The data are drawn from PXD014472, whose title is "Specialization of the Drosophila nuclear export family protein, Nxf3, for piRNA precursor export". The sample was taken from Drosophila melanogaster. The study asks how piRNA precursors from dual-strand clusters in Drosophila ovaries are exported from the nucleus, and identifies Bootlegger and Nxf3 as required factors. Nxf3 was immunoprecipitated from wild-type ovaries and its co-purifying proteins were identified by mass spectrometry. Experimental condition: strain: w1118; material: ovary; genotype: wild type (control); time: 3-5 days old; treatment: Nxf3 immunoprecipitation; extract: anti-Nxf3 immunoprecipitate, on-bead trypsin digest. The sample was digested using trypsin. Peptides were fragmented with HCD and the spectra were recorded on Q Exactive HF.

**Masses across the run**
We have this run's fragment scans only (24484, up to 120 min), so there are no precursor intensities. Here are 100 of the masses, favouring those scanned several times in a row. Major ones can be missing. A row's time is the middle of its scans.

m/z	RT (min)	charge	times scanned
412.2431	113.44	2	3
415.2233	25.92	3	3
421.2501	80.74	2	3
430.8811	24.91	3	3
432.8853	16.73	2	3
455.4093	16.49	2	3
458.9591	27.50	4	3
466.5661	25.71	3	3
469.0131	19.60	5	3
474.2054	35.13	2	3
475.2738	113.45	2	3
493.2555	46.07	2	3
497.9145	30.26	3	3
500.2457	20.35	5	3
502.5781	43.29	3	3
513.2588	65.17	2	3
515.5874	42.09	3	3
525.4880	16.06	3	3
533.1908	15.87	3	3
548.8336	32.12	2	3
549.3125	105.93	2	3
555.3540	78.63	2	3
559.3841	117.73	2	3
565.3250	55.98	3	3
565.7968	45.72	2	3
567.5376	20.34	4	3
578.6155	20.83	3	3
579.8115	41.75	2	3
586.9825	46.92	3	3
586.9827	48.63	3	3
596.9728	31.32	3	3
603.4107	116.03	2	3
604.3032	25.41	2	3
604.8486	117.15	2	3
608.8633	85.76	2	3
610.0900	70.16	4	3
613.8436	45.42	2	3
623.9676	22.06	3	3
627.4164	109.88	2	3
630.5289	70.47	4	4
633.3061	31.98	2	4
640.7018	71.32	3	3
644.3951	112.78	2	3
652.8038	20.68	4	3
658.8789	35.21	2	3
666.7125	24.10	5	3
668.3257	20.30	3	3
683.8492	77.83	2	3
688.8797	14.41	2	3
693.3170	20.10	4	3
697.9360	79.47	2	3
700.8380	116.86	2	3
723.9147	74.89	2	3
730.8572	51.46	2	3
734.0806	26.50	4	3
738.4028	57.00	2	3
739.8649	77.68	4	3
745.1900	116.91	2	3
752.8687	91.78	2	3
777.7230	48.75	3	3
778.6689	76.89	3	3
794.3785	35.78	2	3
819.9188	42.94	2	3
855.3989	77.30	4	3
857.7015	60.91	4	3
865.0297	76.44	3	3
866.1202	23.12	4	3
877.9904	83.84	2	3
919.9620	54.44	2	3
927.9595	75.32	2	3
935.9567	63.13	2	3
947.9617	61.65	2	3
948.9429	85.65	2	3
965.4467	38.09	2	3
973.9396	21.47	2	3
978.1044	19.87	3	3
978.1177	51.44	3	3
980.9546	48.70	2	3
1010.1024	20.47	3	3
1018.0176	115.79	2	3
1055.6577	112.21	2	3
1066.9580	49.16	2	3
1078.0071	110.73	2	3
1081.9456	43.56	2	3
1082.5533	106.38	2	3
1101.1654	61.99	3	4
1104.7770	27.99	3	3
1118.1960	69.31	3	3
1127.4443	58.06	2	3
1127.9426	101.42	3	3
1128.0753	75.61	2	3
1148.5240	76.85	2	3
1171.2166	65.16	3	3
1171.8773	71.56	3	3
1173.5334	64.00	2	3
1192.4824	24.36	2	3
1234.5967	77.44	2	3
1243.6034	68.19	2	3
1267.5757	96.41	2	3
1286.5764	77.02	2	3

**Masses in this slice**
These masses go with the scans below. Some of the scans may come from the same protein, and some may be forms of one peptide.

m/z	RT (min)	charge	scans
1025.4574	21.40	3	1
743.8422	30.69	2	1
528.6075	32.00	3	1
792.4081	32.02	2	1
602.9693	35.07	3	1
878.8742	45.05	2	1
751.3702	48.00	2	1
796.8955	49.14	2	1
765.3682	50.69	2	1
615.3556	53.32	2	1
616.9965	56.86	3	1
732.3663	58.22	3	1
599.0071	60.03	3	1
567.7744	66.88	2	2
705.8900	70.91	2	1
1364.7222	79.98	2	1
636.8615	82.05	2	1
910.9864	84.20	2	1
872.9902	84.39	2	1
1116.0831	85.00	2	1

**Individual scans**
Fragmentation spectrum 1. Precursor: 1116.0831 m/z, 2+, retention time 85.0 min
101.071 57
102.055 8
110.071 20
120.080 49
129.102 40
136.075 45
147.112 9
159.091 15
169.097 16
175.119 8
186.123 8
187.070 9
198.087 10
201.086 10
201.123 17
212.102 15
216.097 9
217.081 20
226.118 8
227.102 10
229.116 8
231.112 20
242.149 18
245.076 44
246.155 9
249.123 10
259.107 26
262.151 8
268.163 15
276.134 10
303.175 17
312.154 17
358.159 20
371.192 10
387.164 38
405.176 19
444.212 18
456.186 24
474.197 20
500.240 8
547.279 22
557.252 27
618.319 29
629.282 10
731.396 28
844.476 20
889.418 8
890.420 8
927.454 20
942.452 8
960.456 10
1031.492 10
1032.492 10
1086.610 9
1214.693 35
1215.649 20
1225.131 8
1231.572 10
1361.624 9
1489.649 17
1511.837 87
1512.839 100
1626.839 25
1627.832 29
Top hit: EFQSLDPSIQEIILAATEAR
Confidence: confident, 99%
Also possible: -
Peak labels:
101.071 57 imm Q
102.055 8 a_1
110.071 20 ?
120.080 49 imm F
129.102 40 ?
136.075 45 ?
147.112 9 ?
159.091 15 ?
169.097 16 ?
175.119 8 y_1
186.123 8 ?
187.070 9 ?
198.087 10 ?
201.086 10 ?
201.123 17 ?
212.102 15 ?
216.097 9 ?
217.081 20 ?
226.118 8 ?
227.102 10 ?
229.116 8 ?
231.112 20 ?
242.149 18 ?
245.076 44 ?
246.155 9 y_2
249.123 10 a_2
259.107 26 b_2-H2O
262.151 8 ?
268.163 15 ?
276.134 10 ?
303.175 17 ?
312.154 17 ?
358.159 20 ?
371.192 10 int. IQE
387.164 38 b_3-H2O
405.176 19 b_3
444.212 18 ?
456.186 24 ?
474.197 20 b_4-H2O
500.240 8 ?
547.279 22 y_5
557.252 27 ?
618.319 29 y_6
629.282 10 ?
731.396 28 y_7
844.476 20 y_8
889.418 8 ?
890.420 8 ?
927.454 20 ?
942.452 8 ?
960.456 10 ?
1031.492 10 ?
1032.492 10 ?
1086.610 9 y_10
1214.693 35 y_11
1215.649 20 ?
1225.131 8 ?
1231.572 10 ?
1361.624 9 ?
1489.649 17 ?
1511.837 87 y_14
1512.839 100 y_14 isotope
1626.839 25 y_15
1627.832 29 y_15 isotope
Probable co-eluting peptide: DELQAALEEAEAALEQEENK (2+, m/z 1115.52): 147.112 y_1, 245.076 b_2, 358.159 b_3, 557.252 b_5, 889.418 y_7, 960.456 y_8, 1031.492 y_9, 1231.572 y_11

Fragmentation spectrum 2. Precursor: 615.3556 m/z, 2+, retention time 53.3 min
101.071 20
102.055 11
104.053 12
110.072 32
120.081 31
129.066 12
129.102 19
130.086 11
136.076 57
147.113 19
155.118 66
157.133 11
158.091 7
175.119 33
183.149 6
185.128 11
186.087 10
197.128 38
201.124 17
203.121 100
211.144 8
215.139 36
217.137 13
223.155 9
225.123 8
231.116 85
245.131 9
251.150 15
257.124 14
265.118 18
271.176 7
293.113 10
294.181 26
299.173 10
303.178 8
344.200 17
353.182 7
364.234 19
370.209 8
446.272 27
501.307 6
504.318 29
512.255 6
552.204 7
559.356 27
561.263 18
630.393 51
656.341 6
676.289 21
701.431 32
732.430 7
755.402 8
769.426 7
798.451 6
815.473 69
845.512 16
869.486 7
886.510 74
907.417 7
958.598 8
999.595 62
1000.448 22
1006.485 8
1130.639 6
Top hit: VMLANAAISALR
Confidence: confident, 99%
Also possible: -
Peak labels:
101.071 20 ?
102.055 11 ?
104.053 12 imm M
110.072 32 ?
120.081 31 ?
129.066 12 ?
129.102 19 ?
130.086 11 ?
136.076 57 ?
147.113 19 ?
155.118 66 ?
157.133 11 int. LA-CO
158.091 7 y_1-NH3
175.119 33 y_1
183.149 6 ?
185.128 11 int. LA
186.087 10 int. AN
197.128 38 ?
201.124 17 int. IS
203.121 100 a_2
211.144 8 ?
215.139 36 ?
217.137 13 int. ML-CO
223.155 9 ?
225.123 8 ?
231.116 85 b_2
245.131 9 int. ML
251.150 15 ?
257.124 14 int. ANA
265.118 18 ?
271.176 7 y_2-NH3
293.113 10 ?
294.181 26 ?
299.173 10 int. LAN
303.178 8 ?
344.200 17 b_3
353.182 7 ?
364.234 19 ?
370.209 8 int. LANA
446.272 27 y_4
501.307 6 ?
504.318 29 ?
512.255 6 b_5-NH3
552.204 7 ?
559.356 27 y_5
561.263 18 ?
630.393 51 y_6
656.341 6 ?
676.289 21 ?
701.431 32 y_7
732.430 7 ?
755.402 8 ?
769.426 7 ?
798.451 6 y_8-NH3
815.473 69 y_8
845.512 16 ?
869.486 7 y_9-NH3
886.510 74 y_9
907.417 7 ?
958.598 8 ?
999.595 62 y_10
1000.448 22 ?
1006.485 8 ?
1130.639 6 y_11

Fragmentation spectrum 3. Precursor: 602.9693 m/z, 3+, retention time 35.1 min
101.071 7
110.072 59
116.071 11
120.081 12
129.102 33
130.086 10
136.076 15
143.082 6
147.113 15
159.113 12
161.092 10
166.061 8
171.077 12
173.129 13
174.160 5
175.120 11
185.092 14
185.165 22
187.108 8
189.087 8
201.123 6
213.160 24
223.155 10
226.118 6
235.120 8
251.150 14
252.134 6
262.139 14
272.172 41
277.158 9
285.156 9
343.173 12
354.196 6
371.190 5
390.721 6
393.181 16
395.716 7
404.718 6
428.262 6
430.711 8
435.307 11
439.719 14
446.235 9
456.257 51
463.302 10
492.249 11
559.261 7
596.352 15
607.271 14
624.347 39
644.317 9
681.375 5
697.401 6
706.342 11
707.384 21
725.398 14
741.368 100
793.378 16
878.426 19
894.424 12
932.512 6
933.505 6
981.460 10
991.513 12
Top hit: RGELPATTSTSVDVMDK
Confidence: confident, 99%
Also possible: -
Peak labels:
101.071 7 ?
110.072 59 ?
116.071 11 ?
120.081 12 ?
129.102 33 y_1-H2O
130.086 10 y_1-NH3
136.076 15 ?
143.082 6 ?
147.113 15 y_1
159.113 12 ?
161.092 10 ?
166.061 8 ?
171.077 12 ?
173.129 13 ?
174.160 5 ?
175.120 11 ?
185.092 14 ?
185.165 22 ?
187.108 8 ?
189.087 8 ?
201.123 6 ?
213.160 24 ?
223.155 10 ?
226.118 6 ?
235.120 8 ?
251.150 14 ?
252.134 6 ?
262.139 14 y_2
272.172 41 ?
277.158 9 b_5++
285.156 9 ?
343.173 12 b_3
354.196 6 b_7-H2O++
371.190 5 int. PATT
390.721 6 ?
393.181 16 y_3
395.716 7 ?
404.718 6 b_8-H2O++
428.262 6 a_4
430.711 8 ?
435.307 11 ?
439.719 14 ?
446.235 9 ?
456.257 51 b_4
463.302 10 ?
492.249 11 y_4
559.261 7 ?
596.352 15 a_6
607.271 14 y_5
624.347 39 b_6
644.317 9 ?
681.375 5 ?
697.401 6 a_7
706.342 11 y_6
707.384 21 b_7-H2O
725.398 14 b_7
741.368 100 ?
793.378 16 y_7
878.426 19 ?
894.424 12 y_8
932.512 6 ?
933.505 6 ?
981.460 10 y_9
991.513 12 ?

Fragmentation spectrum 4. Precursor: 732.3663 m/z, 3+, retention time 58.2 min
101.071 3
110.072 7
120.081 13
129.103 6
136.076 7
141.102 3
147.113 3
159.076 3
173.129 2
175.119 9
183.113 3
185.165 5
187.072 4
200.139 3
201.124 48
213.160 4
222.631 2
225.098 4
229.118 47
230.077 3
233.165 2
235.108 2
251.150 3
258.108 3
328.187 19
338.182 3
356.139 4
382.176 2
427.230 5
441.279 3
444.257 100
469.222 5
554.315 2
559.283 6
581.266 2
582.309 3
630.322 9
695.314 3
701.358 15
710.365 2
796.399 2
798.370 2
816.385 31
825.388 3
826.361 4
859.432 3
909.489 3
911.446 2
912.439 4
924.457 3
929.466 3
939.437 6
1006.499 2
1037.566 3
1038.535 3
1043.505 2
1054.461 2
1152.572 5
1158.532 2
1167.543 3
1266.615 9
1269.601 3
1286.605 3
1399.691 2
Top hit: DLVLMSHLQDNIDAADPATR
Confidence: confident, 99%
Also possible: -
Peak labels:
101.071 3 imm Q
110.072 7 imm H
120.081 13 ?
129.103 6 ?
136.076 7 ?
141.102 3 ?
147.113 3 ?
159.076 3 int. DA-CO
173.129 2 ?
175.119 9 y_1
183.113 3 ?
185.165 5 int. LV-CO
187.072 4 int. DA
200.139 3 ?
201.124 48 a_2
213.160 4 int. LV
222.631 2 y_4++
225.098 4 int. SH
229.118 47 b_2
230.077 3 int. DN
233.165 2 ?
235.108 2 ?
251.150 3 int. HL
258.108 3 int. DAA
328.187 19 b_3
338.182 3 int. SHL
356.139 4 int. MSH
382.176 2 ?
427.230 5 y_4-NH3
441.279 3 ?
444.257 100 y_4
469.222 5 int. LMSH
554.315 2 ?
559.283 6 y_5
581.266 2 ?
582.309 3 ?
630.322 9 y_6
695.314 3 ?
701.358 15 y_7
710.365 2 ?
796.399 2 b_7
798.370 2 y_8-H2O
816.385 31 y_8
825.388 3 ?
826.361 4 ?
859.432 3 ?
909.489 3 b_8
911.446 2 ?
912.439 4 y_9-NH3
924.457 3 ?
929.466 3 y_9
939.437 6 ?
1006.499 2 ?
1037.566 3 ?
1038.535 3 ?
1043.505 2 y_10
1054.461 2 ?
1152.572 5 b_10
1158.532 2 y_11
1167.543 3 ?
1266.615 9 b_11
1269.601 3 ?
1286.605 3 y_12
1399.691 2 y_13

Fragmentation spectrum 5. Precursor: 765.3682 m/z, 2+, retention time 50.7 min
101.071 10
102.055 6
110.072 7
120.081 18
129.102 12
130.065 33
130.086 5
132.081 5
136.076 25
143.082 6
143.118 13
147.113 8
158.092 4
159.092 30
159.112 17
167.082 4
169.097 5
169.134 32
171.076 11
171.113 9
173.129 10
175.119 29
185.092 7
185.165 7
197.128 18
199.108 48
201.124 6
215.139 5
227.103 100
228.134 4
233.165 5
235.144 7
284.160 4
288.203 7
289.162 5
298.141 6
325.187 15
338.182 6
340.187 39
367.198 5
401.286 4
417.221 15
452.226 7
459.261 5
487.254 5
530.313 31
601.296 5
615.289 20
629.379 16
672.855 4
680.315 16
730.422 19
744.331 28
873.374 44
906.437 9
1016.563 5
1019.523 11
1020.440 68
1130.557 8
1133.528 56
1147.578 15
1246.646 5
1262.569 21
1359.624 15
Top hit: VAPELFEEYNYR
Confidence: confident, 99%
Also possible: -
Peak labels:
101.071 10 ?
102.055 6 imm E
110.072 7 ?
120.081 18 imm F
129.102 12 ?
130.065 33 ?
130.086 5 ?
132.081 5 ?
136.076 25 imm Y
143.082 6 ?
143.118 13 a_2
147.113 8 ?
158.092 4 y_1-NH3
159.092 30 ?
159.112 17 ?
167.082 4 ?
169.097 5 ?
169.134 32 ?
171.076 11 ?
171.113 9 b_2
173.129 10 ?
175.119 29 y_1
185.092 7 ?
185.165 7 ?
197.128 18 ?
199.108 48 ?
201.124 6 ?
215.139 5 ?
227.103 100 ?
228.134 4 ?
233.165 5 ?
235.144 7 ?
284.160 4 ?
288.203 7 ?
289.162 5 ?
298.141 6 int. APE
325.187 15 ?
338.182 6 y_2
340.187 39 int. PEL
367.198 5 ?
401.286 4 ?
417.221 15 ?
452.226 7 y_3
459.261 5 ?
487.254 5 int. PELF
530.313 31 ?
601.296 5 ?
615.289 20 y_4
629.379 16 ?
672.855 4 ?
680.315 16 y_10++
730.422 19 ?
744.331 28 y_5
873.374 44 y_6
906.437 9 ?
1016.563 5 ?
1019.523 11 ?
1020.440 68 y_7
1130.557 8 ?
1133.528 56 y_8
1147.578 15 ?
1246.646 5 ?
1262.569 21 y_9
1359.624 15 y_10

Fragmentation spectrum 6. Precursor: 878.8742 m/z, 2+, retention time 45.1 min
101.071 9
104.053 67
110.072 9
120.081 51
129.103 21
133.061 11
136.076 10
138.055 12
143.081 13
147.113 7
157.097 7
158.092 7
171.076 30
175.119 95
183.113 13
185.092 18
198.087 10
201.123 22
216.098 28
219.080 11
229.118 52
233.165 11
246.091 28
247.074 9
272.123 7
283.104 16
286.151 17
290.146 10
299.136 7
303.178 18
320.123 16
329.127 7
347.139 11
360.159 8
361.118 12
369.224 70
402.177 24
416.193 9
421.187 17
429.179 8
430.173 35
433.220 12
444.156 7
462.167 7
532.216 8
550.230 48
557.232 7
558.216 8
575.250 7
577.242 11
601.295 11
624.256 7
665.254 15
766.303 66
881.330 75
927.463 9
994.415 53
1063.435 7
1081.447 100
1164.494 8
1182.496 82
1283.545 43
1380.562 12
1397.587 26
Top hit: LDMNTTSLDTDEMDR
Confidence: confident, 99%
Also possible: -
Peak labels:
101.071 9 ?
104.053 67 imm M
110.072 9 ?
120.081 51 ?
129.103 21 ?
133.061 11 ?
136.076 10 ?
138.055 12 ?
143.081 13 ?
147.113 7 ?
157.097 7 ?
158.092 7 y_1-NH3
171.076 30 ?
175.119 95 y_1
183.113 13 ?
185.092 18 ?
198.087 10 int. NT-H2O
201.123 22 a_2
216.098 28 int. NT
219.080 11 int. DM-CO
229.118 52 b_2
233.165 11 ?
246.091 28 int. MN
247.074 9 int. DM
272.123 7 ?
283.104 16 ?
286.151 17 ?
290.146 10 y_2
299.136 7 ?
303.178 18 ?
320.123 16 ?
329.127 7 int. MNT-H2O
347.139 11 int. MNT
360.159 8 b_3
361.118 12 int. DMN
369.224 70 ?
402.177 24 ?
416.193 9 ?
421.187 17 y_3
429.179 8 ?
430.173 35 ?
433.220 12 ?
444.156 7 ?
462.167 7 int. DMNT
532.216 8 y_4-H2O
550.230 48 y_4
557.232 7 ?
558.216 8 ?
575.250 7 b_5
577.242 11 ?
601.295 11 ?
624.256 7 ?
665.254 15 y_5
766.303 66 y_6
881.330 75 y_7
927.463 9 ?
994.415 53 y_8
1063.435 7 y_9-H2O
1081.447 100 y_9
1164.494 8 y_10-H2O
1182.496 82 y_10
1283.545 43 y_11
1380.562 12 y_12-NH3
1397.587 26 y_12

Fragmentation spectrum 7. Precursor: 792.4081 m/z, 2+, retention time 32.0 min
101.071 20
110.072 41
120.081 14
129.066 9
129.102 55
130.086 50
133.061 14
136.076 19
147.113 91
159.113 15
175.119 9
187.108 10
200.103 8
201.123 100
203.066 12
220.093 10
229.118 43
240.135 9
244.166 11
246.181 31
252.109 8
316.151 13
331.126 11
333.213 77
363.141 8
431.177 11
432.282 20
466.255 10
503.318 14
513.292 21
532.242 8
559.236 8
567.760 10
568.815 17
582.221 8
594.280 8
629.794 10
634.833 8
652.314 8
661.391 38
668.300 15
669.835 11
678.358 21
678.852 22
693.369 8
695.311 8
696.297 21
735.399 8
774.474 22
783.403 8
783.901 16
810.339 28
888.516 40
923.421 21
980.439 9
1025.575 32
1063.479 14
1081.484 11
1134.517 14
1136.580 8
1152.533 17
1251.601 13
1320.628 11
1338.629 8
Top hit: DISDQHNLGTAVSVK
Confidence: confident, 99%
Also possible: -
Peak labels:
101.071 20 imm Q
110.072 41 imm H
120.081 14 ?
129.066 9 ?
129.102 55 y_1-H2O
130.086 50 y_1-NH3
133.061 14 ?
136.076 19 ?
147.113 91 y_1
159.113 15 int. VS-CO
175.119 9 ?
187.108 10 int. VS
200.103 8 ?
201.123 100 a_2
203.066 12 int. SD
220.093 10 ?
229.118 43 b_2
240.135 9 ?
244.166 11 ?
246.181 31 y_2
252.109 8 int. HN
316.151 13 b_3
331.126 11 int. SDQ
333.213 77 y_3
363.141 8 ?
431.177 11 b_4
432.282 20 y_4
466.255 10 ?
503.318 14 y_5
513.292 21 y_10++
532.242 8 b_10-H2O++
559.236 8 b_5
567.760 10 b_11-H2O++
568.815 17 ?
582.221 8 ?
594.280 8 ?
629.794 10 ?
634.833 8 y_12++
652.314 8 ?
661.391 38 y_7
668.300 15 a_6
669.835 11 y_13-NH3++
678.358 21 ?
678.852 22 ?
693.369 8 ?
695.311 8 ?
696.297 21 b_6
735.399 8 ?
774.474 22 y_8
783.403 8 precursor-H2O++
783.901 16 ?
810.339 28 b_7
888.516 40 y_9
923.421 21 b_8
980.439 9 b_9
1025.575 32 y_10
1063.479 14 b_10-H2O
1081.484 11 b_10
1134.517 14 b_11-H2O
1136.580 8 ?
1152.533 17 b_11
1251.601 13 b_12
1320.628 11 b_13-H2O
1338.629 8 b_13

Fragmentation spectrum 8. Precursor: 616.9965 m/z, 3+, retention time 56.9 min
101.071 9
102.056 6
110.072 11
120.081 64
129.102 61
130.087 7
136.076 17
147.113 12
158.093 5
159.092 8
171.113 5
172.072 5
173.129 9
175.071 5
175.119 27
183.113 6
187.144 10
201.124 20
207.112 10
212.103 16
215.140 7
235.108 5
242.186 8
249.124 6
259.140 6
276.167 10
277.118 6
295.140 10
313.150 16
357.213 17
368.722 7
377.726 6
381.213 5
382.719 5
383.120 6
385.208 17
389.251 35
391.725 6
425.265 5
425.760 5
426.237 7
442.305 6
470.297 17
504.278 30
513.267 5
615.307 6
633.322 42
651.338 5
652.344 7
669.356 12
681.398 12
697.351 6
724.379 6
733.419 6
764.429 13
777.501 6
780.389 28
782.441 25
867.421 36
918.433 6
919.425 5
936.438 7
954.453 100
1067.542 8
Top hit: IKDIPNTLSSFEDLTR
Confidence: confident, 99%
Also possible: -
Peak labels:
101.071 9 ?
102.056 6 imm E
110.072 11 ?
120.081 64 imm F
129.102 61 ?
130.087 7 ?
136.076 17 ?
147.113 12 ?
158.093 5 y_1-NH3
159.092 8 ?
171.113 5 ?
172.072 5 ?
173.129 9 int. LS-CO
175.071 5 int. SS
175.119 27 y_1
183.113 6 int. LS-H2O
187.144 10 int. TL-CO
201.124 20 int. LS
207.112 10 int. SF-CO
212.103 16 int. PN
215.140 7 int. TL
235.108 5 int. SF
242.186 8 b_2
249.124 6 int. FE-CO
259.140 6 y_2-NH3
276.167 10 y_2
277.118 6 int. FE
295.140 10 int. PNT-H2O
313.150 16 int. PNT
357.213 17 b_3
368.722 7 ?
377.726 6 ?
381.213 5 ?
382.719 5 b_7-H2O++
383.120 6 ?
385.208 17 ?
389.251 35 y_3
391.725 6 b_7++
425.265 5 ?
425.760 5 ?
426.237 7 int. IPNT
442.305 6 a_4
470.297 17 b_4
504.278 30 y_4
513.267 5 int. PNTLS
615.307 6 y_5-H2O
633.322 42 y_5
651.338 5 ?
652.344 7 ?
669.356 12 ?
681.398 12 b_6
697.351 6 ?
724.379 6 ?
733.419 6 ?
764.429 13 b_7-H2O
777.501 6 ?
780.389 28 y_6
782.441 25 b_7
867.421 36 y_7
918.433 6 ?
919.425 5 ?
936.438 7 y_8-H2O
954.453 100 y_8
1067.542 8 y_9

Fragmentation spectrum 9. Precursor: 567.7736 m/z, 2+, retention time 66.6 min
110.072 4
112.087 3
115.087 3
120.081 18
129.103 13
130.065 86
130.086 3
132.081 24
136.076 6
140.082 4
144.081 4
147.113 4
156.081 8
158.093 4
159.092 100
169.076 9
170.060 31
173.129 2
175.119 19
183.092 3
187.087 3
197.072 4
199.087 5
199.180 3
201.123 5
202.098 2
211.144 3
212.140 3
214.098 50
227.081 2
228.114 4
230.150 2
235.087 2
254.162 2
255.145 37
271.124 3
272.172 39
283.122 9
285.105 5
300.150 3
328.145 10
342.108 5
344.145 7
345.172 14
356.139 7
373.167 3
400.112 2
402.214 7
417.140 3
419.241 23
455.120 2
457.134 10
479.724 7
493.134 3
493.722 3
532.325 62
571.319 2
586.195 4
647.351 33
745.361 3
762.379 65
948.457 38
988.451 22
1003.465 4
Top hit: WWDDLFPR
Confidence: confident, 99%
Also possible: -
Peak labels:
110.072 4 ?
112.087 3 imm R-NH3
115.087 3 ?
120.081 18 imm F
129.103 13 ?
130.065 86 ?
130.086 3 ?
132.081 24 ?
136.076 6 ?
140.082 4 ?
144.081 4 ?
147.113 4 ?
156.081 8 ?
158.093 4 y_1-NH3
159.092 100 imm W
169.076 9 ?
170.060 31 ?
173.129 2 ?
175.119 19 y_1
183.092 3 ?
187.087 3 ?
197.072 4 ?
199.087 5 ?
199.180 3 ?
201.123 5 ?
202.098 2 ?
211.144 3 ?
212.140 3 ?
214.098 50 ?
227.081 2 ?
228.114 4 ?
230.150 2 ?
235.087 2 ?
254.162 2 y_2-H2O
255.145 37 y_2-NH3
271.124 3 ?
272.172 39 y_2
283.122 9 ?
285.105 5 ?
300.150 3 ?
328.145 10 ?
342.108 5 ?
344.145 7 int. DDL
345.172 14 a_2
356.139 7 ?
373.167 3 b_2
400.112 2 ?
402.214 7 y_3-NH3
417.140 3 int. WDD
419.241 23 y_3
455.120 2 ?
457.134 10 ?
479.724 7 ?
493.134 3 ?
493.722 3 ?
532.325 62 y_4
571.319 2 ?
586.195 4 ?
647.351 33 y_5
745.361 3 ?
762.379 65 y_6
948.457 38 y_7
988.451 22 ?
1003.465 4 ?

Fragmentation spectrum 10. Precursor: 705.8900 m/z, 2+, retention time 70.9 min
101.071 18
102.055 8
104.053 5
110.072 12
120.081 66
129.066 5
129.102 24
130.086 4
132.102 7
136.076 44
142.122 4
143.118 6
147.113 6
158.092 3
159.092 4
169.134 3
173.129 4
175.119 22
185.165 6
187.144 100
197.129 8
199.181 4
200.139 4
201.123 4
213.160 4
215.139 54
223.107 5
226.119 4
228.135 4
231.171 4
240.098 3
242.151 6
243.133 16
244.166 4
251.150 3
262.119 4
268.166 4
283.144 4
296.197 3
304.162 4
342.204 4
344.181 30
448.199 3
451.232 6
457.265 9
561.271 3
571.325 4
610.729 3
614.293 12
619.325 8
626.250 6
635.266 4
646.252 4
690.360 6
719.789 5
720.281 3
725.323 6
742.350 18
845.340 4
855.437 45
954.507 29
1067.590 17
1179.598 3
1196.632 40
Top hit: TIELVLQYFER
Confidence: confident, 99%
Also possible: -
Peak labels:
101.071 18 imm Q
102.055 8 imm E
104.053 5 ?
110.072 12 ?
120.081 66 imm F
129.066 5 ?
129.102 24 ?
130.086 4 ?
132.102 7 ?
136.076 44 imm Y
142.122 4 ?
143.118 6 ?
147.113 6 ?
158.092 3 y_1-NH3
159.092 4 ?
169.134 3 ?
173.129 4 ?
175.119 22 y_1
185.165 6 int. LV-CO
187.144 100 a_2
197.129 8 b_2-H2O
199.181 4 ?
200.139 4 ?
201.123 4 ?
213.160 4 int. LV
215.139 54 b_2
223.107 5 ?
226.119 4 ?
228.135 4 ?
231.171 4 ?
240.098 3 ?
242.151 6 int. LQ
243.133 16 int. IE
244.166 4 ?
251.150 3 ?
262.119 4 ?
268.166 4 ?
283.144 4 ?
296.197 3 ?
304.162 4 y_2
342.204 4 int. ELV
344.181 30 b_3
448.199 3 ?
451.232 6 y_3
457.265 9 b_4
561.271 3 ?
571.325 4 ?
610.729 3 ?
614.293 12 y_4
619.325 8 ?
626.250 6 ?
635.266 4 ?
646.252 4 ?
690.360 6 ?
719.789 5 ?
720.281 3 ?
725.323 6 y_5-NH3
742.350 18 y_5
845.340 4 ?
855.437 45 y_6
954.507 29 y_7
1067.590 17 y_8
1179.598 3 y_9-NH3
1196.632 40 y_9

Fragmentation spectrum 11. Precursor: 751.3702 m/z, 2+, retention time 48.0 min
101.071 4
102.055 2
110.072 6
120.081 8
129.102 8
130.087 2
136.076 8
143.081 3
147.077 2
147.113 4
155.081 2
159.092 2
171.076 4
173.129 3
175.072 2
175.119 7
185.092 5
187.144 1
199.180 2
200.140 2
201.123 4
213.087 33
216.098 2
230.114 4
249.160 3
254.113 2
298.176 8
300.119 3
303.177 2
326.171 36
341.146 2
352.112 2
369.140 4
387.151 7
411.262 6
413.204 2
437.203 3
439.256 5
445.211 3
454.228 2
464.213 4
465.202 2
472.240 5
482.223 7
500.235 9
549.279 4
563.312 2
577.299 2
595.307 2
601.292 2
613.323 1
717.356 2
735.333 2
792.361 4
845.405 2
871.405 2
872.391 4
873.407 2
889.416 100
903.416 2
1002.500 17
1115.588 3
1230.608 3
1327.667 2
Top hit: SSPDIIPGGEWTSR
Confidence: confident, 99%
Also possible: -
Peak labels:
101.071 4 ?
102.055 2 imm E
110.072 6 ?
120.081 8 ?
129.102 8 ?
130.087 2 ?
136.076 8 ?
143.081 3 ?
147.077 2 a_2
147.113 4 ?
155.081 2 int. PG
159.092 2 imm W
171.076 4 ?
173.129 3 ?
175.072 2 b_2
175.119 7 y_1
185.092 5 int. SP
187.144 1 ?
199.180 2 ?
200.140 2 ?
201.123 4 ?
213.087 33 int. PD
216.098 2 ?
230.114 4 ?
249.160 3 ?
254.113 2 b_3-H2O
298.176 8 ?
300.119 3 int. SPD
303.177 2 ?
326.171 36 int. PDI
341.146 2 int. PGGE
352.112 2 ?
369.140 4 b_4-H2O
387.151 7 b_4
411.262 6 ?
413.204 2 int. SPDI
437.203 3 ?
439.256 5 int. PDII
445.211 3 y_8++
454.228 2 ?
464.213 4 ?
465.202 2 ?
472.240 5 a_5
482.223 7 b_5-H2O
500.235 9 b_5
549.279 4 y_4
563.312 2 ?
577.299 2 ?
595.307 2 b_6-H2O
601.292 2 ?
613.323 1 b_6
717.356 2 ?
735.333 2 y_6
792.361 4 y_7
845.405 2 ?
871.405 2 y_8-H2O
872.391 4 y_8-NH3
873.407 2 ?
889.416 100 y_8
903.416 2 ?
1002.500 17 y_9
1115.588 3 y_10
1230.608 3 y_11
1327.667 2 y_12

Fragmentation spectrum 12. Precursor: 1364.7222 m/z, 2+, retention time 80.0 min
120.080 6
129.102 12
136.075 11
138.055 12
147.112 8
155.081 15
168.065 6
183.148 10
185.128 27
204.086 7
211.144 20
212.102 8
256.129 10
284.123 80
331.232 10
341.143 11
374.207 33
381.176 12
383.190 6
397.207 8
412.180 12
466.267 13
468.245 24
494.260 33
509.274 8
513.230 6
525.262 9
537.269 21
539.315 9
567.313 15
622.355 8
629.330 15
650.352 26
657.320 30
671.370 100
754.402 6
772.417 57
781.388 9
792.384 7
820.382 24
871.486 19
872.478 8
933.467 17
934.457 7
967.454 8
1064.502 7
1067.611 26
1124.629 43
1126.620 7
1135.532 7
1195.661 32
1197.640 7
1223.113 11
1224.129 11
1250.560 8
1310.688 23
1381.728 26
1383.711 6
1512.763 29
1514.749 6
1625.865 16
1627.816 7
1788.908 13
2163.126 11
Top hit: IAVPGEPLYYLMADAGPVVTPNEALK
Confidence: confident, 99%
Also possible: -
Peak labels:
120.080 6 ?
129.102 12 y_1-H2O
136.075 11 imm Y
138.055 12 ?
147.112 8 y_1
155.081 15 int. PG
168.065 6 ?
183.148 10 int. PL-CO
185.128 27 b_2
204.086 7 ?
211.144 20 int. PL
212.102 8 int. PN
256.129 10 ?
284.123 80 int. PGE
331.232 10 y_3
341.143 11 int. PNE
374.207 33 int. PLY
381.176 12 int. PGEP
383.190 6 int. VPGE
397.207 8 int. GEPL
412.180 12 int. PNEA
466.267 13 ?
468.245 24 ?
494.260 33 int. PGEPL
509.274 8 ?
513.230 6 ?
525.262 9 int. PNEAL
537.269 21 int. PLYY
539.315 9 a_6
567.313 15 b_6
622.355 8 ?
629.330 15 ?
650.352 26 int. PLYYL
657.320 30 int. PGEPLY
671.370 100 y_6
754.402 6 y_7-H2O
772.417 57 y_7
781.388 9 int. PLYYLM
792.384 7 ?
820.382 24 ?
871.486 19 y_8
872.478 8 ?
933.467 17 ?
934.457 7 ?
967.454 8 ?
1064.502 7 ?
1067.611 26 y_10
1124.629 43 y_11
1126.620 7 ?
1135.532 7 ?
1195.661 32 y_12
1197.640 7 ?
1223.113 11 y_23++
1224.129 11 ?
1250.560 8 ?
1310.688 23 y_13
1381.728 26 y_14
1383.711 6 ?
1512.763 29 y_15
1514.749 6 ?
1625.865 16 y_16
1627.816 7 ?
1788.908 13 y_17
2163.126 11 ?

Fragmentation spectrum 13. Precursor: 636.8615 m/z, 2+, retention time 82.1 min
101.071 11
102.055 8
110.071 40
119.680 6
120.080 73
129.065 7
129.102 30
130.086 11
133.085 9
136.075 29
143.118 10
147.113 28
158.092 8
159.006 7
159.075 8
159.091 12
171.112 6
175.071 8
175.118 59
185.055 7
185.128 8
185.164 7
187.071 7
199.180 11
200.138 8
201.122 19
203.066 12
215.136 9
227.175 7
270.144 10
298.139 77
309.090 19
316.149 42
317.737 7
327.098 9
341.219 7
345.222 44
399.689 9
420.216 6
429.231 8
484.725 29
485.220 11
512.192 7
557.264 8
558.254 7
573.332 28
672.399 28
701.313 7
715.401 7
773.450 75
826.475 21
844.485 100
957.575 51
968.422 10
Top hit: DSLLATVLDAVR
Confidence: confident, 99%
Also possible: -
Peak labels:
101.071 11 ?
102.055 8 ?
110.071 40 ?
119.680 6 ?
120.080 73 ?
129.065 7 ?
129.102 30 ?
130.086 11 ?
133.085 9 ?
136.075 29 ?
143.118 10 int. AV-CO
147.113 28 ?
158.092 8 y_1-NH3
159.006 7 ?
159.075 8 int. DA-CO
159.091 12 ?
171.112 6 int. AV
175.071 8 a_2
175.118 59 y_1
185.055 7 b_2-H2O
185.128 8 int. LA
185.164 7 ?
187.071 7 int. DA
199.180 11 int. LL-CO
200.138 8 ?
201.122 19 int. SL
203.066 12 b_2
215.136 9 ?
227.175 7 int. LL
270.144 10 ?
298.139 77 b_3-H2O
309.090 19 ?
316.149 42 b_3
317.737 7 ?
327.098 9 ?
341.219 7 ?
345.222 44 y_3
399.689 9 ?
420.216 6 ?
429.231 8 b_4
484.725 29 ?
485.220 11 ?
512.192 7 ?
557.264 8 ?
558.254 7 ?
573.332 28 y_5
672.399 28 y_6
701.313 7 ?
715.401 7 ?
773.450 75 y_7
826.475 21 y_8-H2O
844.485 100 y_8
957.575 51 y_9
968.422 10 ?

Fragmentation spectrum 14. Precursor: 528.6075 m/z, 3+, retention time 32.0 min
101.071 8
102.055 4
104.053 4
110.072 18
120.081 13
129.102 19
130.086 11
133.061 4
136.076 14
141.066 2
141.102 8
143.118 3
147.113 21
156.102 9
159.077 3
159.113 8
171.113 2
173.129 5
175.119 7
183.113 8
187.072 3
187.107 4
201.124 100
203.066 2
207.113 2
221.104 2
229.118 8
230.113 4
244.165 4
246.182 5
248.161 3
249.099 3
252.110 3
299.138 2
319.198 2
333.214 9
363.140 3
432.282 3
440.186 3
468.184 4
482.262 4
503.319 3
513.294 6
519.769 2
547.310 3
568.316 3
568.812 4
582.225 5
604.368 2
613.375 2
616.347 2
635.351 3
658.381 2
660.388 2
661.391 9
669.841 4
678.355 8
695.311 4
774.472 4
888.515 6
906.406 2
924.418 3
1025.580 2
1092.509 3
The same neutral mass as scan 7, at another charge and at about the same time. The peaks in common include that scan's y_3, y_4, y_5, y_7, y_8, y_9, y_10 and y_10++.
Top hit: DISDQHNLGTAVSVK
Confidence: confident, 99%
Also possible: -
Peak labels:
101.071 8 imm Q
102.055 4 ?
104.053 4 ?
110.072 18 imm H
120.081 13 ?
129.102 19 y_1-H2O
130.086 11 y_1-NH3
133.061 4 ?
136.076 14 ?
141.066 2 int. GT-H2O
141.102 8 ?
143.118 3 int. LG-CO
147.113 21 y_1
156.102 9 ?
159.077 3 int. GT
159.113 8 int. VS-CO
171.113 2 int. LG
173.129 5 ?
175.119 7 ?
183.113 8 ?
187.072 3 ?
187.107 4 int. VS
201.124 100 a_2
203.066 2 int. SD
207.113 2 ?
221.104 2 ?
229.118 8 b_2
230.113 4 int. GTA
244.165 4 ?
246.182 5 y_2
248.161 3 ?
249.099 3 ?
252.110 3 int. HN
299.138 2 ?
319.198 2 ?
333.214 9 y_3
363.140 3 ?
432.282 3 y_4
440.186 3 ?
468.184 4 int. SDQH
482.262 4 ?
503.319 3 y_5
513.294 6 y_10++
519.769 2 ?
547.310 3 ?
568.316 3 y_11-H2O++
568.812 4 y_11-NH3++
582.225 5 ?
604.368 2 y_6
613.375 2 ?
616.347 2 ?
635.351 3 ?
658.381 2 ?
660.388 2 ?
661.391 9 y_7
669.841 4 y_13-NH3++
678.355 8 y_13++
695.311 4 ?
774.472 4 y_8
888.515 6 y_9
906.406 2 ?
924.418 3 ?
1025.580 2 y_10
1092.509 3 ?

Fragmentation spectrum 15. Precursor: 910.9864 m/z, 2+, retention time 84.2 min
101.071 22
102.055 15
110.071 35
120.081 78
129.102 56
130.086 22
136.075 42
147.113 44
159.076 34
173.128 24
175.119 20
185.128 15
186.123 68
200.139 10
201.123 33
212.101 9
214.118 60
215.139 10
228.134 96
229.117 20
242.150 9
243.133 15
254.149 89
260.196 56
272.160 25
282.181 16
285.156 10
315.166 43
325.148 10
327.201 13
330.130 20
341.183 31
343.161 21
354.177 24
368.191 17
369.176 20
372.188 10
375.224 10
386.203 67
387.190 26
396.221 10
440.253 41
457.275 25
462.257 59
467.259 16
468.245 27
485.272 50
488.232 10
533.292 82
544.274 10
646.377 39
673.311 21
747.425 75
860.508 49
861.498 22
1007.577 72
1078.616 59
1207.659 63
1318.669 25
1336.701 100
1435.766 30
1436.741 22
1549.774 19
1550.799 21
Top hit: ASINVEEAFLTLASDIK
Confidence: confident, 99%
Also possible: -
Peak labels:
101.071 22 ?
102.055 15 imm E
110.071 35 ?
120.081 78 imm F
129.102 56 y_1-H2O
130.086 22 y_1-NH3
136.075 42 ?
147.113 44 y_1
159.076 34 b_2
173.128 24 int. SI-CO
175.119 20 ?
185.128 15 int. LA
186.123 68 int. NV-CO
200.139 10 int. IN-CO
201.123 33 int. SI
212.101 9 ?
214.118 60 int. NV
215.139 10 int. LT
228.134 96 int. IN
229.117 20 int. VE
242.150 9 ?
243.133 15 ?
254.149 89 b_3-H2O
260.196 56 y_2
272.160 25 b_3
282.181 16 ?
285.156 10 ?
315.166 43 int. SIN
325.148 10 int. NVE-H2O
327.201 13 int. INV
330.130 20 int. EEA
341.183 31 ?
343.161 21 int. NVE
354.177 24 ?
368.191 17 b_4-H2O
369.176 20 b_4-NH3
372.188 10 ?
375.224 10 y_3
386.203 67 b_4
387.190 26 int. LASD
396.221 10 ?
440.253 41 ?
457.275 25 a_5
462.257 59 y_4
467.259 16 b_5-H2O
468.245 27 b_5-NH3
485.272 50 b_5
488.232 10 ?
533.292 82 y_5
544.274 10 ?
646.377 39 y_6
673.311 21 ?
747.425 75 y_7
860.508 49 y_8
861.498 22 ?
1007.577 72 y_9
1078.616 59 y_10
1207.659 63 y_11
1318.669 25 ?
1336.701 100 y_12
1435.766 30 y_13
1436.741 22 ?
1549.774 19 ?
1550.799 21 ?

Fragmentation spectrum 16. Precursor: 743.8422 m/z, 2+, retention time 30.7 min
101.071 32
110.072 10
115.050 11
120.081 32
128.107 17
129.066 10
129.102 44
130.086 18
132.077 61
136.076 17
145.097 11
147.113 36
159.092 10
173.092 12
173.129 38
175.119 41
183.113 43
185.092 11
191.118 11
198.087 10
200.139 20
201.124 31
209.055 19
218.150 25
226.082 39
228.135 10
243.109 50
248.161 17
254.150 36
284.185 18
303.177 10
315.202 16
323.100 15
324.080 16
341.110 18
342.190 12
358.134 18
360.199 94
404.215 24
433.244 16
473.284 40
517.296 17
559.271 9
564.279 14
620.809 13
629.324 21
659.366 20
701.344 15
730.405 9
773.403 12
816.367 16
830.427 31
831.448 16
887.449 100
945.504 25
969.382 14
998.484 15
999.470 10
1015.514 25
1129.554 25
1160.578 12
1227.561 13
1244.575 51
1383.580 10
Top hit: NQN[Deamidated]NQGGNWLGQR
Confidence: confident, 99%
Also possible: -
Peak labels:
101.071 32 imm Q
110.072 10 ?
115.050 11 int. GG
120.081 32 ?
128.107 17 ?
129.066 10 ?
129.102 44 ?
130.086 18 ?
132.077 61 ?
136.076 17 ?
145.097 11 ?
147.113 36 ?
159.092 10 imm W
173.092 12 ?
173.129 38 ?
175.119 41 y_1
183.113 43 ?
185.092 11 ?
191.118 11 ?
198.087 10 ?
200.139 20 ?
201.124 31 ?
209.055 19 ?
218.150 25 ?
226.082 39 b_2-NH3
228.135 10 ?
243.109 50 b_2
248.161 17 ?
254.150 36 ?
284.185 18 ?
303.177 10 y_2
315.202 16 ?
323.100 15 ?
324.080 16 ?
341.110 18 b_3-NH3
342.190 12 y_3-H2O
358.134 18 b_3
360.199 94 y_3
404.215 24 ?
433.244 16 ?
473.284 40 y_4
517.296 17 ?
559.271 9 ?
564.279 14 ?
620.809 13 ?
629.324 21 ?
659.366 20 y_5
701.344 15 ?
730.405 9 ?
773.403 12 y_6
816.367 16 ?
830.427 31 y_7
831.448 16 ?
887.449 100 y_8
945.504 25 ?
969.382 14 ?
998.484 15 y_9-NH3
999.470 10 ?
1015.514 25 y_9
1129.554 25 y_10
1160.578 12 ?
1227.561 13 y_11-NH3
1244.575 51 y_11
1383.580 10 ?

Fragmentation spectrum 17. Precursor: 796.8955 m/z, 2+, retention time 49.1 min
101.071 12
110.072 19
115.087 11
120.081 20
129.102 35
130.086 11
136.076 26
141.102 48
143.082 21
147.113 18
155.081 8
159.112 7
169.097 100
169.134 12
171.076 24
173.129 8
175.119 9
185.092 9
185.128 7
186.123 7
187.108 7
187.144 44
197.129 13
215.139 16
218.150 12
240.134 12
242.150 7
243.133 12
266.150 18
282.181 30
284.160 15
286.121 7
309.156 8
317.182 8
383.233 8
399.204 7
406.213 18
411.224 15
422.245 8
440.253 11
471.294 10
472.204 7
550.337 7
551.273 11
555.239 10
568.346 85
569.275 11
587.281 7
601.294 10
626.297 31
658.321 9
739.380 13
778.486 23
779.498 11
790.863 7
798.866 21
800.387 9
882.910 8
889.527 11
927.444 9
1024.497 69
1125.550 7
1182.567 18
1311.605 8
Top hit: PALEGTPGMIGYGMAK
Confidence: confident, 99%
Also possible: -
Peak labels:
101.071 12 ?
110.072 19 ?
115.087 11 ?
120.081 20 ?
129.102 35 y_1-H2O
130.086 11 y_1-NH3
136.076 26 imm Y
141.102 48 a_2
143.082 21 ?
147.113 18 y_1
155.081 8 int. PG
159.112 7 ?
169.097 100 b_2
169.134 12 ?
171.076 24 ?
173.129 8 ?
175.119 9 ?
185.092 9 ?
185.128 7 int. AL
186.123 7 ?
187.108 7 ?
187.144 44 ?
197.129 13 ?
215.139 16 int. LE-CO
218.150 12 y_2
240.134 12 ?
242.150 7 ?
243.133 12 int. LE
266.150 18 ?
282.181 30 b_3
284.160 15 ?
286.121 7 int. PGM
309.156 8 ?
317.182 8 ?
383.233 8 ?
399.204 7 int. PGMI
406.213 18 y_4
411.224 15 b_4
422.245 8 ?
440.253 11 ?
471.294 10 ?
472.204 7 ?
550.337 7 ?
551.273 11 ?
555.239 10 ?
568.346 85 ?
569.275 11 y_5
587.281 7 ?
601.294 10 ?
626.297 31 y_6
658.321 9 ?
739.380 13 y_7
778.486 23 ?
779.498 11 ?
790.863 7 ?
798.866 21 ?
800.387 9 ?
882.910 8 ?
889.527 11 ?
927.444 9 y_9
1024.497 69 ?
1125.550 7 y_11
1182.567 18 y_12
1311.605 8 y_13

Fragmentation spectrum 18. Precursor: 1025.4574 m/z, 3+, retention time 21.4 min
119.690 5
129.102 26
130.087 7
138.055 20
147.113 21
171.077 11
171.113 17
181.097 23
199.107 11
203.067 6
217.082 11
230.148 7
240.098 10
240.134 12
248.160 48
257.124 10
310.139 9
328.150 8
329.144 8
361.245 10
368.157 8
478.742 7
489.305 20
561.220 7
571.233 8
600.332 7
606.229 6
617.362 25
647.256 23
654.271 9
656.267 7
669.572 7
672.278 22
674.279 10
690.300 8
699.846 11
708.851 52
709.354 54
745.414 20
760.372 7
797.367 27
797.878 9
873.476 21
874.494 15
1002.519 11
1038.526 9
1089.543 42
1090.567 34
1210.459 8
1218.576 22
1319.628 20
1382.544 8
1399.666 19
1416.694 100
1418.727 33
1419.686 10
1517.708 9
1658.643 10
Top hit: EKESDTSSGSSDTASSTPTESEQQQQLTK selected as M+1
Confidence: confident, 99%
Also possible: -
Peak labels:
119.690 5 ?
129.102 26 y_1-H2O
130.087 7 y_1-NH3
138.055 20 ?
147.113 21 y_1
171.077 11 ?
171.113 17 int. TP-CO
181.097 23 int. TP-H2O
199.107 11 int. TP
203.067 6 int. SD
217.082 11 int. ES
230.148 7 a_2
240.098 10 ?
240.134 12 b_2-H2O
248.160 48 y_2
257.124 10 int. QQ
310.139 9 int. PTE-H2O
328.150 8 int. PTE
329.144 8 ?
361.245 10 y_3
368.157 8 ?
478.742 7 ?
489.305 20 y_4
561.220 7 ?
571.233 8 b_5-H2O
600.332 7 y_5-NH3
606.229 6 ?
617.362 25 y_5
647.256 23 b_13-H2O++
654.271 9 ?
656.267 7 b_13++
669.572 7 ?
672.278 22 b_6-H2O
674.279 10 ?
690.300 8 b_6
699.846 11 y_12-H2O++
708.851 52 y_12++
709.354 54 y_12++ isotope
745.414 20 y_6
760.372 7 ?
797.367 27 ?
797.878 9 ?
873.476 21 y_7
874.494 15 ?
1002.519 11 y_8
1038.526 9 ?
1089.543 42 y_9
1090.567 34 ?
1210.459 8 b_12
1218.576 22 y_10
1319.628 20 y_11
1382.544 8 b_14
1399.666 19 y_12-NH3
1416.694 100 y_12
1418.727 33 ?
1419.686 10 ?
1517.708 9 ?
1658.643 10 ?

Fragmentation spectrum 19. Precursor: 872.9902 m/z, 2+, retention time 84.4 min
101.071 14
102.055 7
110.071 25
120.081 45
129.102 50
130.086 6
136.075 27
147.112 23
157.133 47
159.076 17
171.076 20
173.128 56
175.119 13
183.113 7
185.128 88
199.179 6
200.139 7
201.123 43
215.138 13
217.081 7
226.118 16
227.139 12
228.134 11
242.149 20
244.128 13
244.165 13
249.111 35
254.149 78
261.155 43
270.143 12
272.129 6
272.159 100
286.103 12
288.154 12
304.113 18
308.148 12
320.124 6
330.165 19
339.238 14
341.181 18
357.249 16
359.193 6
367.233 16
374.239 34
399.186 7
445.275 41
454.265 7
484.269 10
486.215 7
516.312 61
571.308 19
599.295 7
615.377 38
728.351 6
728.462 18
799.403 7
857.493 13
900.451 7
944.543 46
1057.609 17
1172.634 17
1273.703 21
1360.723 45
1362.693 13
Top hit: LASLSTDLSEIVAALNK
Confidence: confident, 99%
Also possible: -
Peak labels:
101.071 14 ?
102.055 7 imm E
110.071 25 ?
120.081 45 ?
129.102 50 y_1-H2O
130.086 6 y_1-NH3
136.075 27 ?
147.112 23 y_1
157.133 47 a_2
159.076 17 int. AS
171.076 20 ?
173.128 56 int. SL-CO
175.119 13 ?
183.113 7 int. SL-H2O
185.128 88 b_2
199.179 6 ?
200.139 7 int. LN-CO
201.123 43 int. SL
215.138 13 ?
217.081 7 int. TD
226.118 16 ?
227.139 12 ?
228.134 11 int. LN
242.149 20 int. VAA
244.128 13 y_2-NH3
244.165 13 a_3
249.111 35 ?
254.149 78 b_3-H2O
261.155 43 y_2
270.143 12 int. SLS-H2O
272.129 6 ?
272.159 100 b_3
286.103 12 int. STD-H2O
288.154 12 int. SLS
304.113 18 int. STD
308.148 12 ?
320.124 6 ?
330.165 19 int. TDL
339.238 14 ?
341.181 18 ?
357.249 16 ?
359.193 6 int. ASLS
367.233 16 b_4-H2O
374.239 34 y_3
399.186 7 ?
445.275 41 y_4
454.265 7 b_5-H2O
484.269 10 ?
486.215 7 ?
516.312 61 y_5
571.308 19 ?
599.295 7 ?
615.377 38 y_6
728.351 6 ?
728.462 18 y_7
799.403 7 ?
857.493 13 y_8
900.451 7 ?
944.543 46 y_9
1057.609 17 y_10
1172.634 17 y_11
1273.703 21 y_12
1360.723 45 y_13
1362.693 13 ?

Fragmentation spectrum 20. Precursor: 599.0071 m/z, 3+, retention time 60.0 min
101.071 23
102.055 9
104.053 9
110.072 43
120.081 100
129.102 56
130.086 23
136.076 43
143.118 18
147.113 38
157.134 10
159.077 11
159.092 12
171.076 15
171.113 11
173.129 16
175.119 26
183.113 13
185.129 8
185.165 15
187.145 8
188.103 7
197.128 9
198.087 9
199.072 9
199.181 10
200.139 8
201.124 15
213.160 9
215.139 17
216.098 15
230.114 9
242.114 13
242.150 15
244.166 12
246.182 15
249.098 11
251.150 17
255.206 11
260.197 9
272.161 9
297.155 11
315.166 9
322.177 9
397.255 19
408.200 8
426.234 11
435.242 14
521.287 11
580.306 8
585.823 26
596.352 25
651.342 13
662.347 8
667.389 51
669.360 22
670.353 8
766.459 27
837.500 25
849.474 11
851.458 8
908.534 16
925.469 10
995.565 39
Top hit: QSVLTSAISAAVAAQHLK
Confidence: confident, 99%
Also possible: -
Peak labels:
101.071 23 a_1
102.055 9 ?
104.053 9 ?
110.072 43 imm H
120.081 100 ?
129.102 56 y_1-H2O
130.086 23 y_1-NH3
136.076 43 ?
143.118 18 ?
147.113 38 y_1
157.134 10 ?
159.077 11 ?
159.092 12 ?
171.076 15 ?
171.113 11 ?
173.129 16 ?
175.119 26 ?
183.113 13 ?
185.129 8 ?
185.165 15 ?
187.145 8 ?
188.103 7 a_2
197.128 9 ?
198.087 9 b_2-H2O
199.072 9 b_2-NH3
199.181 10 ?
200.139 8 ?
201.124 15 ?
213.160 9 ?
215.139 17 ?
216.098 15 b_2
230.114 9 int. SAA
242.114 13 ?
242.150 15 int. AAV
244.166 12 ?
246.182 15 ?
249.098 11 ?
251.150 17 ?
255.206 11 ?
260.197 9 y_2
272.161 9 int. SAI
297.155 11 b_3-H2O
315.166 9 b_3
322.177 9 ?
397.255 19 y_3
408.200 8 int. AAQH
426.234 11 ?
435.242 14 ?
521.287 11 ?
580.306 8 ?
585.823 26 ?
596.352 25 y_5
651.342 13 ?
662.347 8 ?
667.389 51 y_6
669.360 22 b_7-H2O
670.353 8 ?
766.459 27 y_7
837.500 25 y_8
849.474 11 ?
851.458 8 ?
908.534 16 y_9
925.469 10 ?
995.565 39 y_10

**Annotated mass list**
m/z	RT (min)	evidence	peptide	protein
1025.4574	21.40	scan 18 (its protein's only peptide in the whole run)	EKESDTSSGSSDTASSTPTESEQQQQLTK selected as M+1	Rme-8 (rests on one peptide)
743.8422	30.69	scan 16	NQN[Deamidated]NQGGNWLGQR	eIF3c
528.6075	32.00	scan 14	DISDQHNLGTAVSVK	eIF3c
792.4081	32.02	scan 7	DISDQHNLGTAVSVK	eIF3c
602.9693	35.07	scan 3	RGELPATTSTSVDVMDK	eIF3c
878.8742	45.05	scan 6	LDMNTTSLDTDEMDR	Caper
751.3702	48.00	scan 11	SSPDIIPGGEWTSR	AP-2alpha
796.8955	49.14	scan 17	PALEGTPGMIGYGMAK	Dhpr
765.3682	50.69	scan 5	VAPELFEEYNYR	psd
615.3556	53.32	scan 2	VMLANAAISALR	Kr-h2
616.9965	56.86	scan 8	IKDIPNTLSSFEDLTR	eIF3c
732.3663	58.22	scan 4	DLVLMSHLQDNIDAADPATR	eIF3c
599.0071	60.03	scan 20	QSVLTSAISAAVAAQHLK	Dhpr
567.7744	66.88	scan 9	WWDDLFPR	psd
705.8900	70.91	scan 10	TIELVLQYFER	eIF3c
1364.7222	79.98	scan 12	IAVPGEPLYYLMADAGPVVTPNEALK	psd
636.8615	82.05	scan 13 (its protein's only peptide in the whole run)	DSLLATVLDAVR	Rme-8 (rests on one peptide)
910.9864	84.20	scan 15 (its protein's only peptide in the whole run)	ASINVEEAFLTLASDIK	Rab8 (rests on one peptide)
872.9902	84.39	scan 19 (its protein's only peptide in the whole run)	LASLSTDLSEIVAALNK	La (rests on one peptide)
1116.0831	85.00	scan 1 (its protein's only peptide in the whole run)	EFQSLDPSIQEIILAATEAR	Cytidine deaminase (Q9VLR3) (rests on one peptide)

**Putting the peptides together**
- Scans 3, 4, 7, 8, 10, 14 and 16: 6 peptides of Eukaryotic translation initiation factor 3 subunit C (eIF3c, A1ZAX1). These scans cover residues 68-83, 338-352, 459-469, 500-516, 553-572 and 864-876 of its 910 residues.
- Scans 5, 9 and 12: 3 peptides of Protein palisade (psd, Q9VMK3). These scans cover residues 34-59, 68-75 and 361-372 of its 381 residues.
- Scans 13 and 18: 2 peptides of Receptor mediated endocytosis 8, isoform A (Rme-8, A1Z7S0). These scans cover residues 312-323 and 1648-1676 of its 2408 residues.
- Scans 17 and 20: 2 peptides of Dihydropteridine reductase (Dhpr, Q9VSU6). These scans cover residues 102-119 and 131-146 of its 235 residues.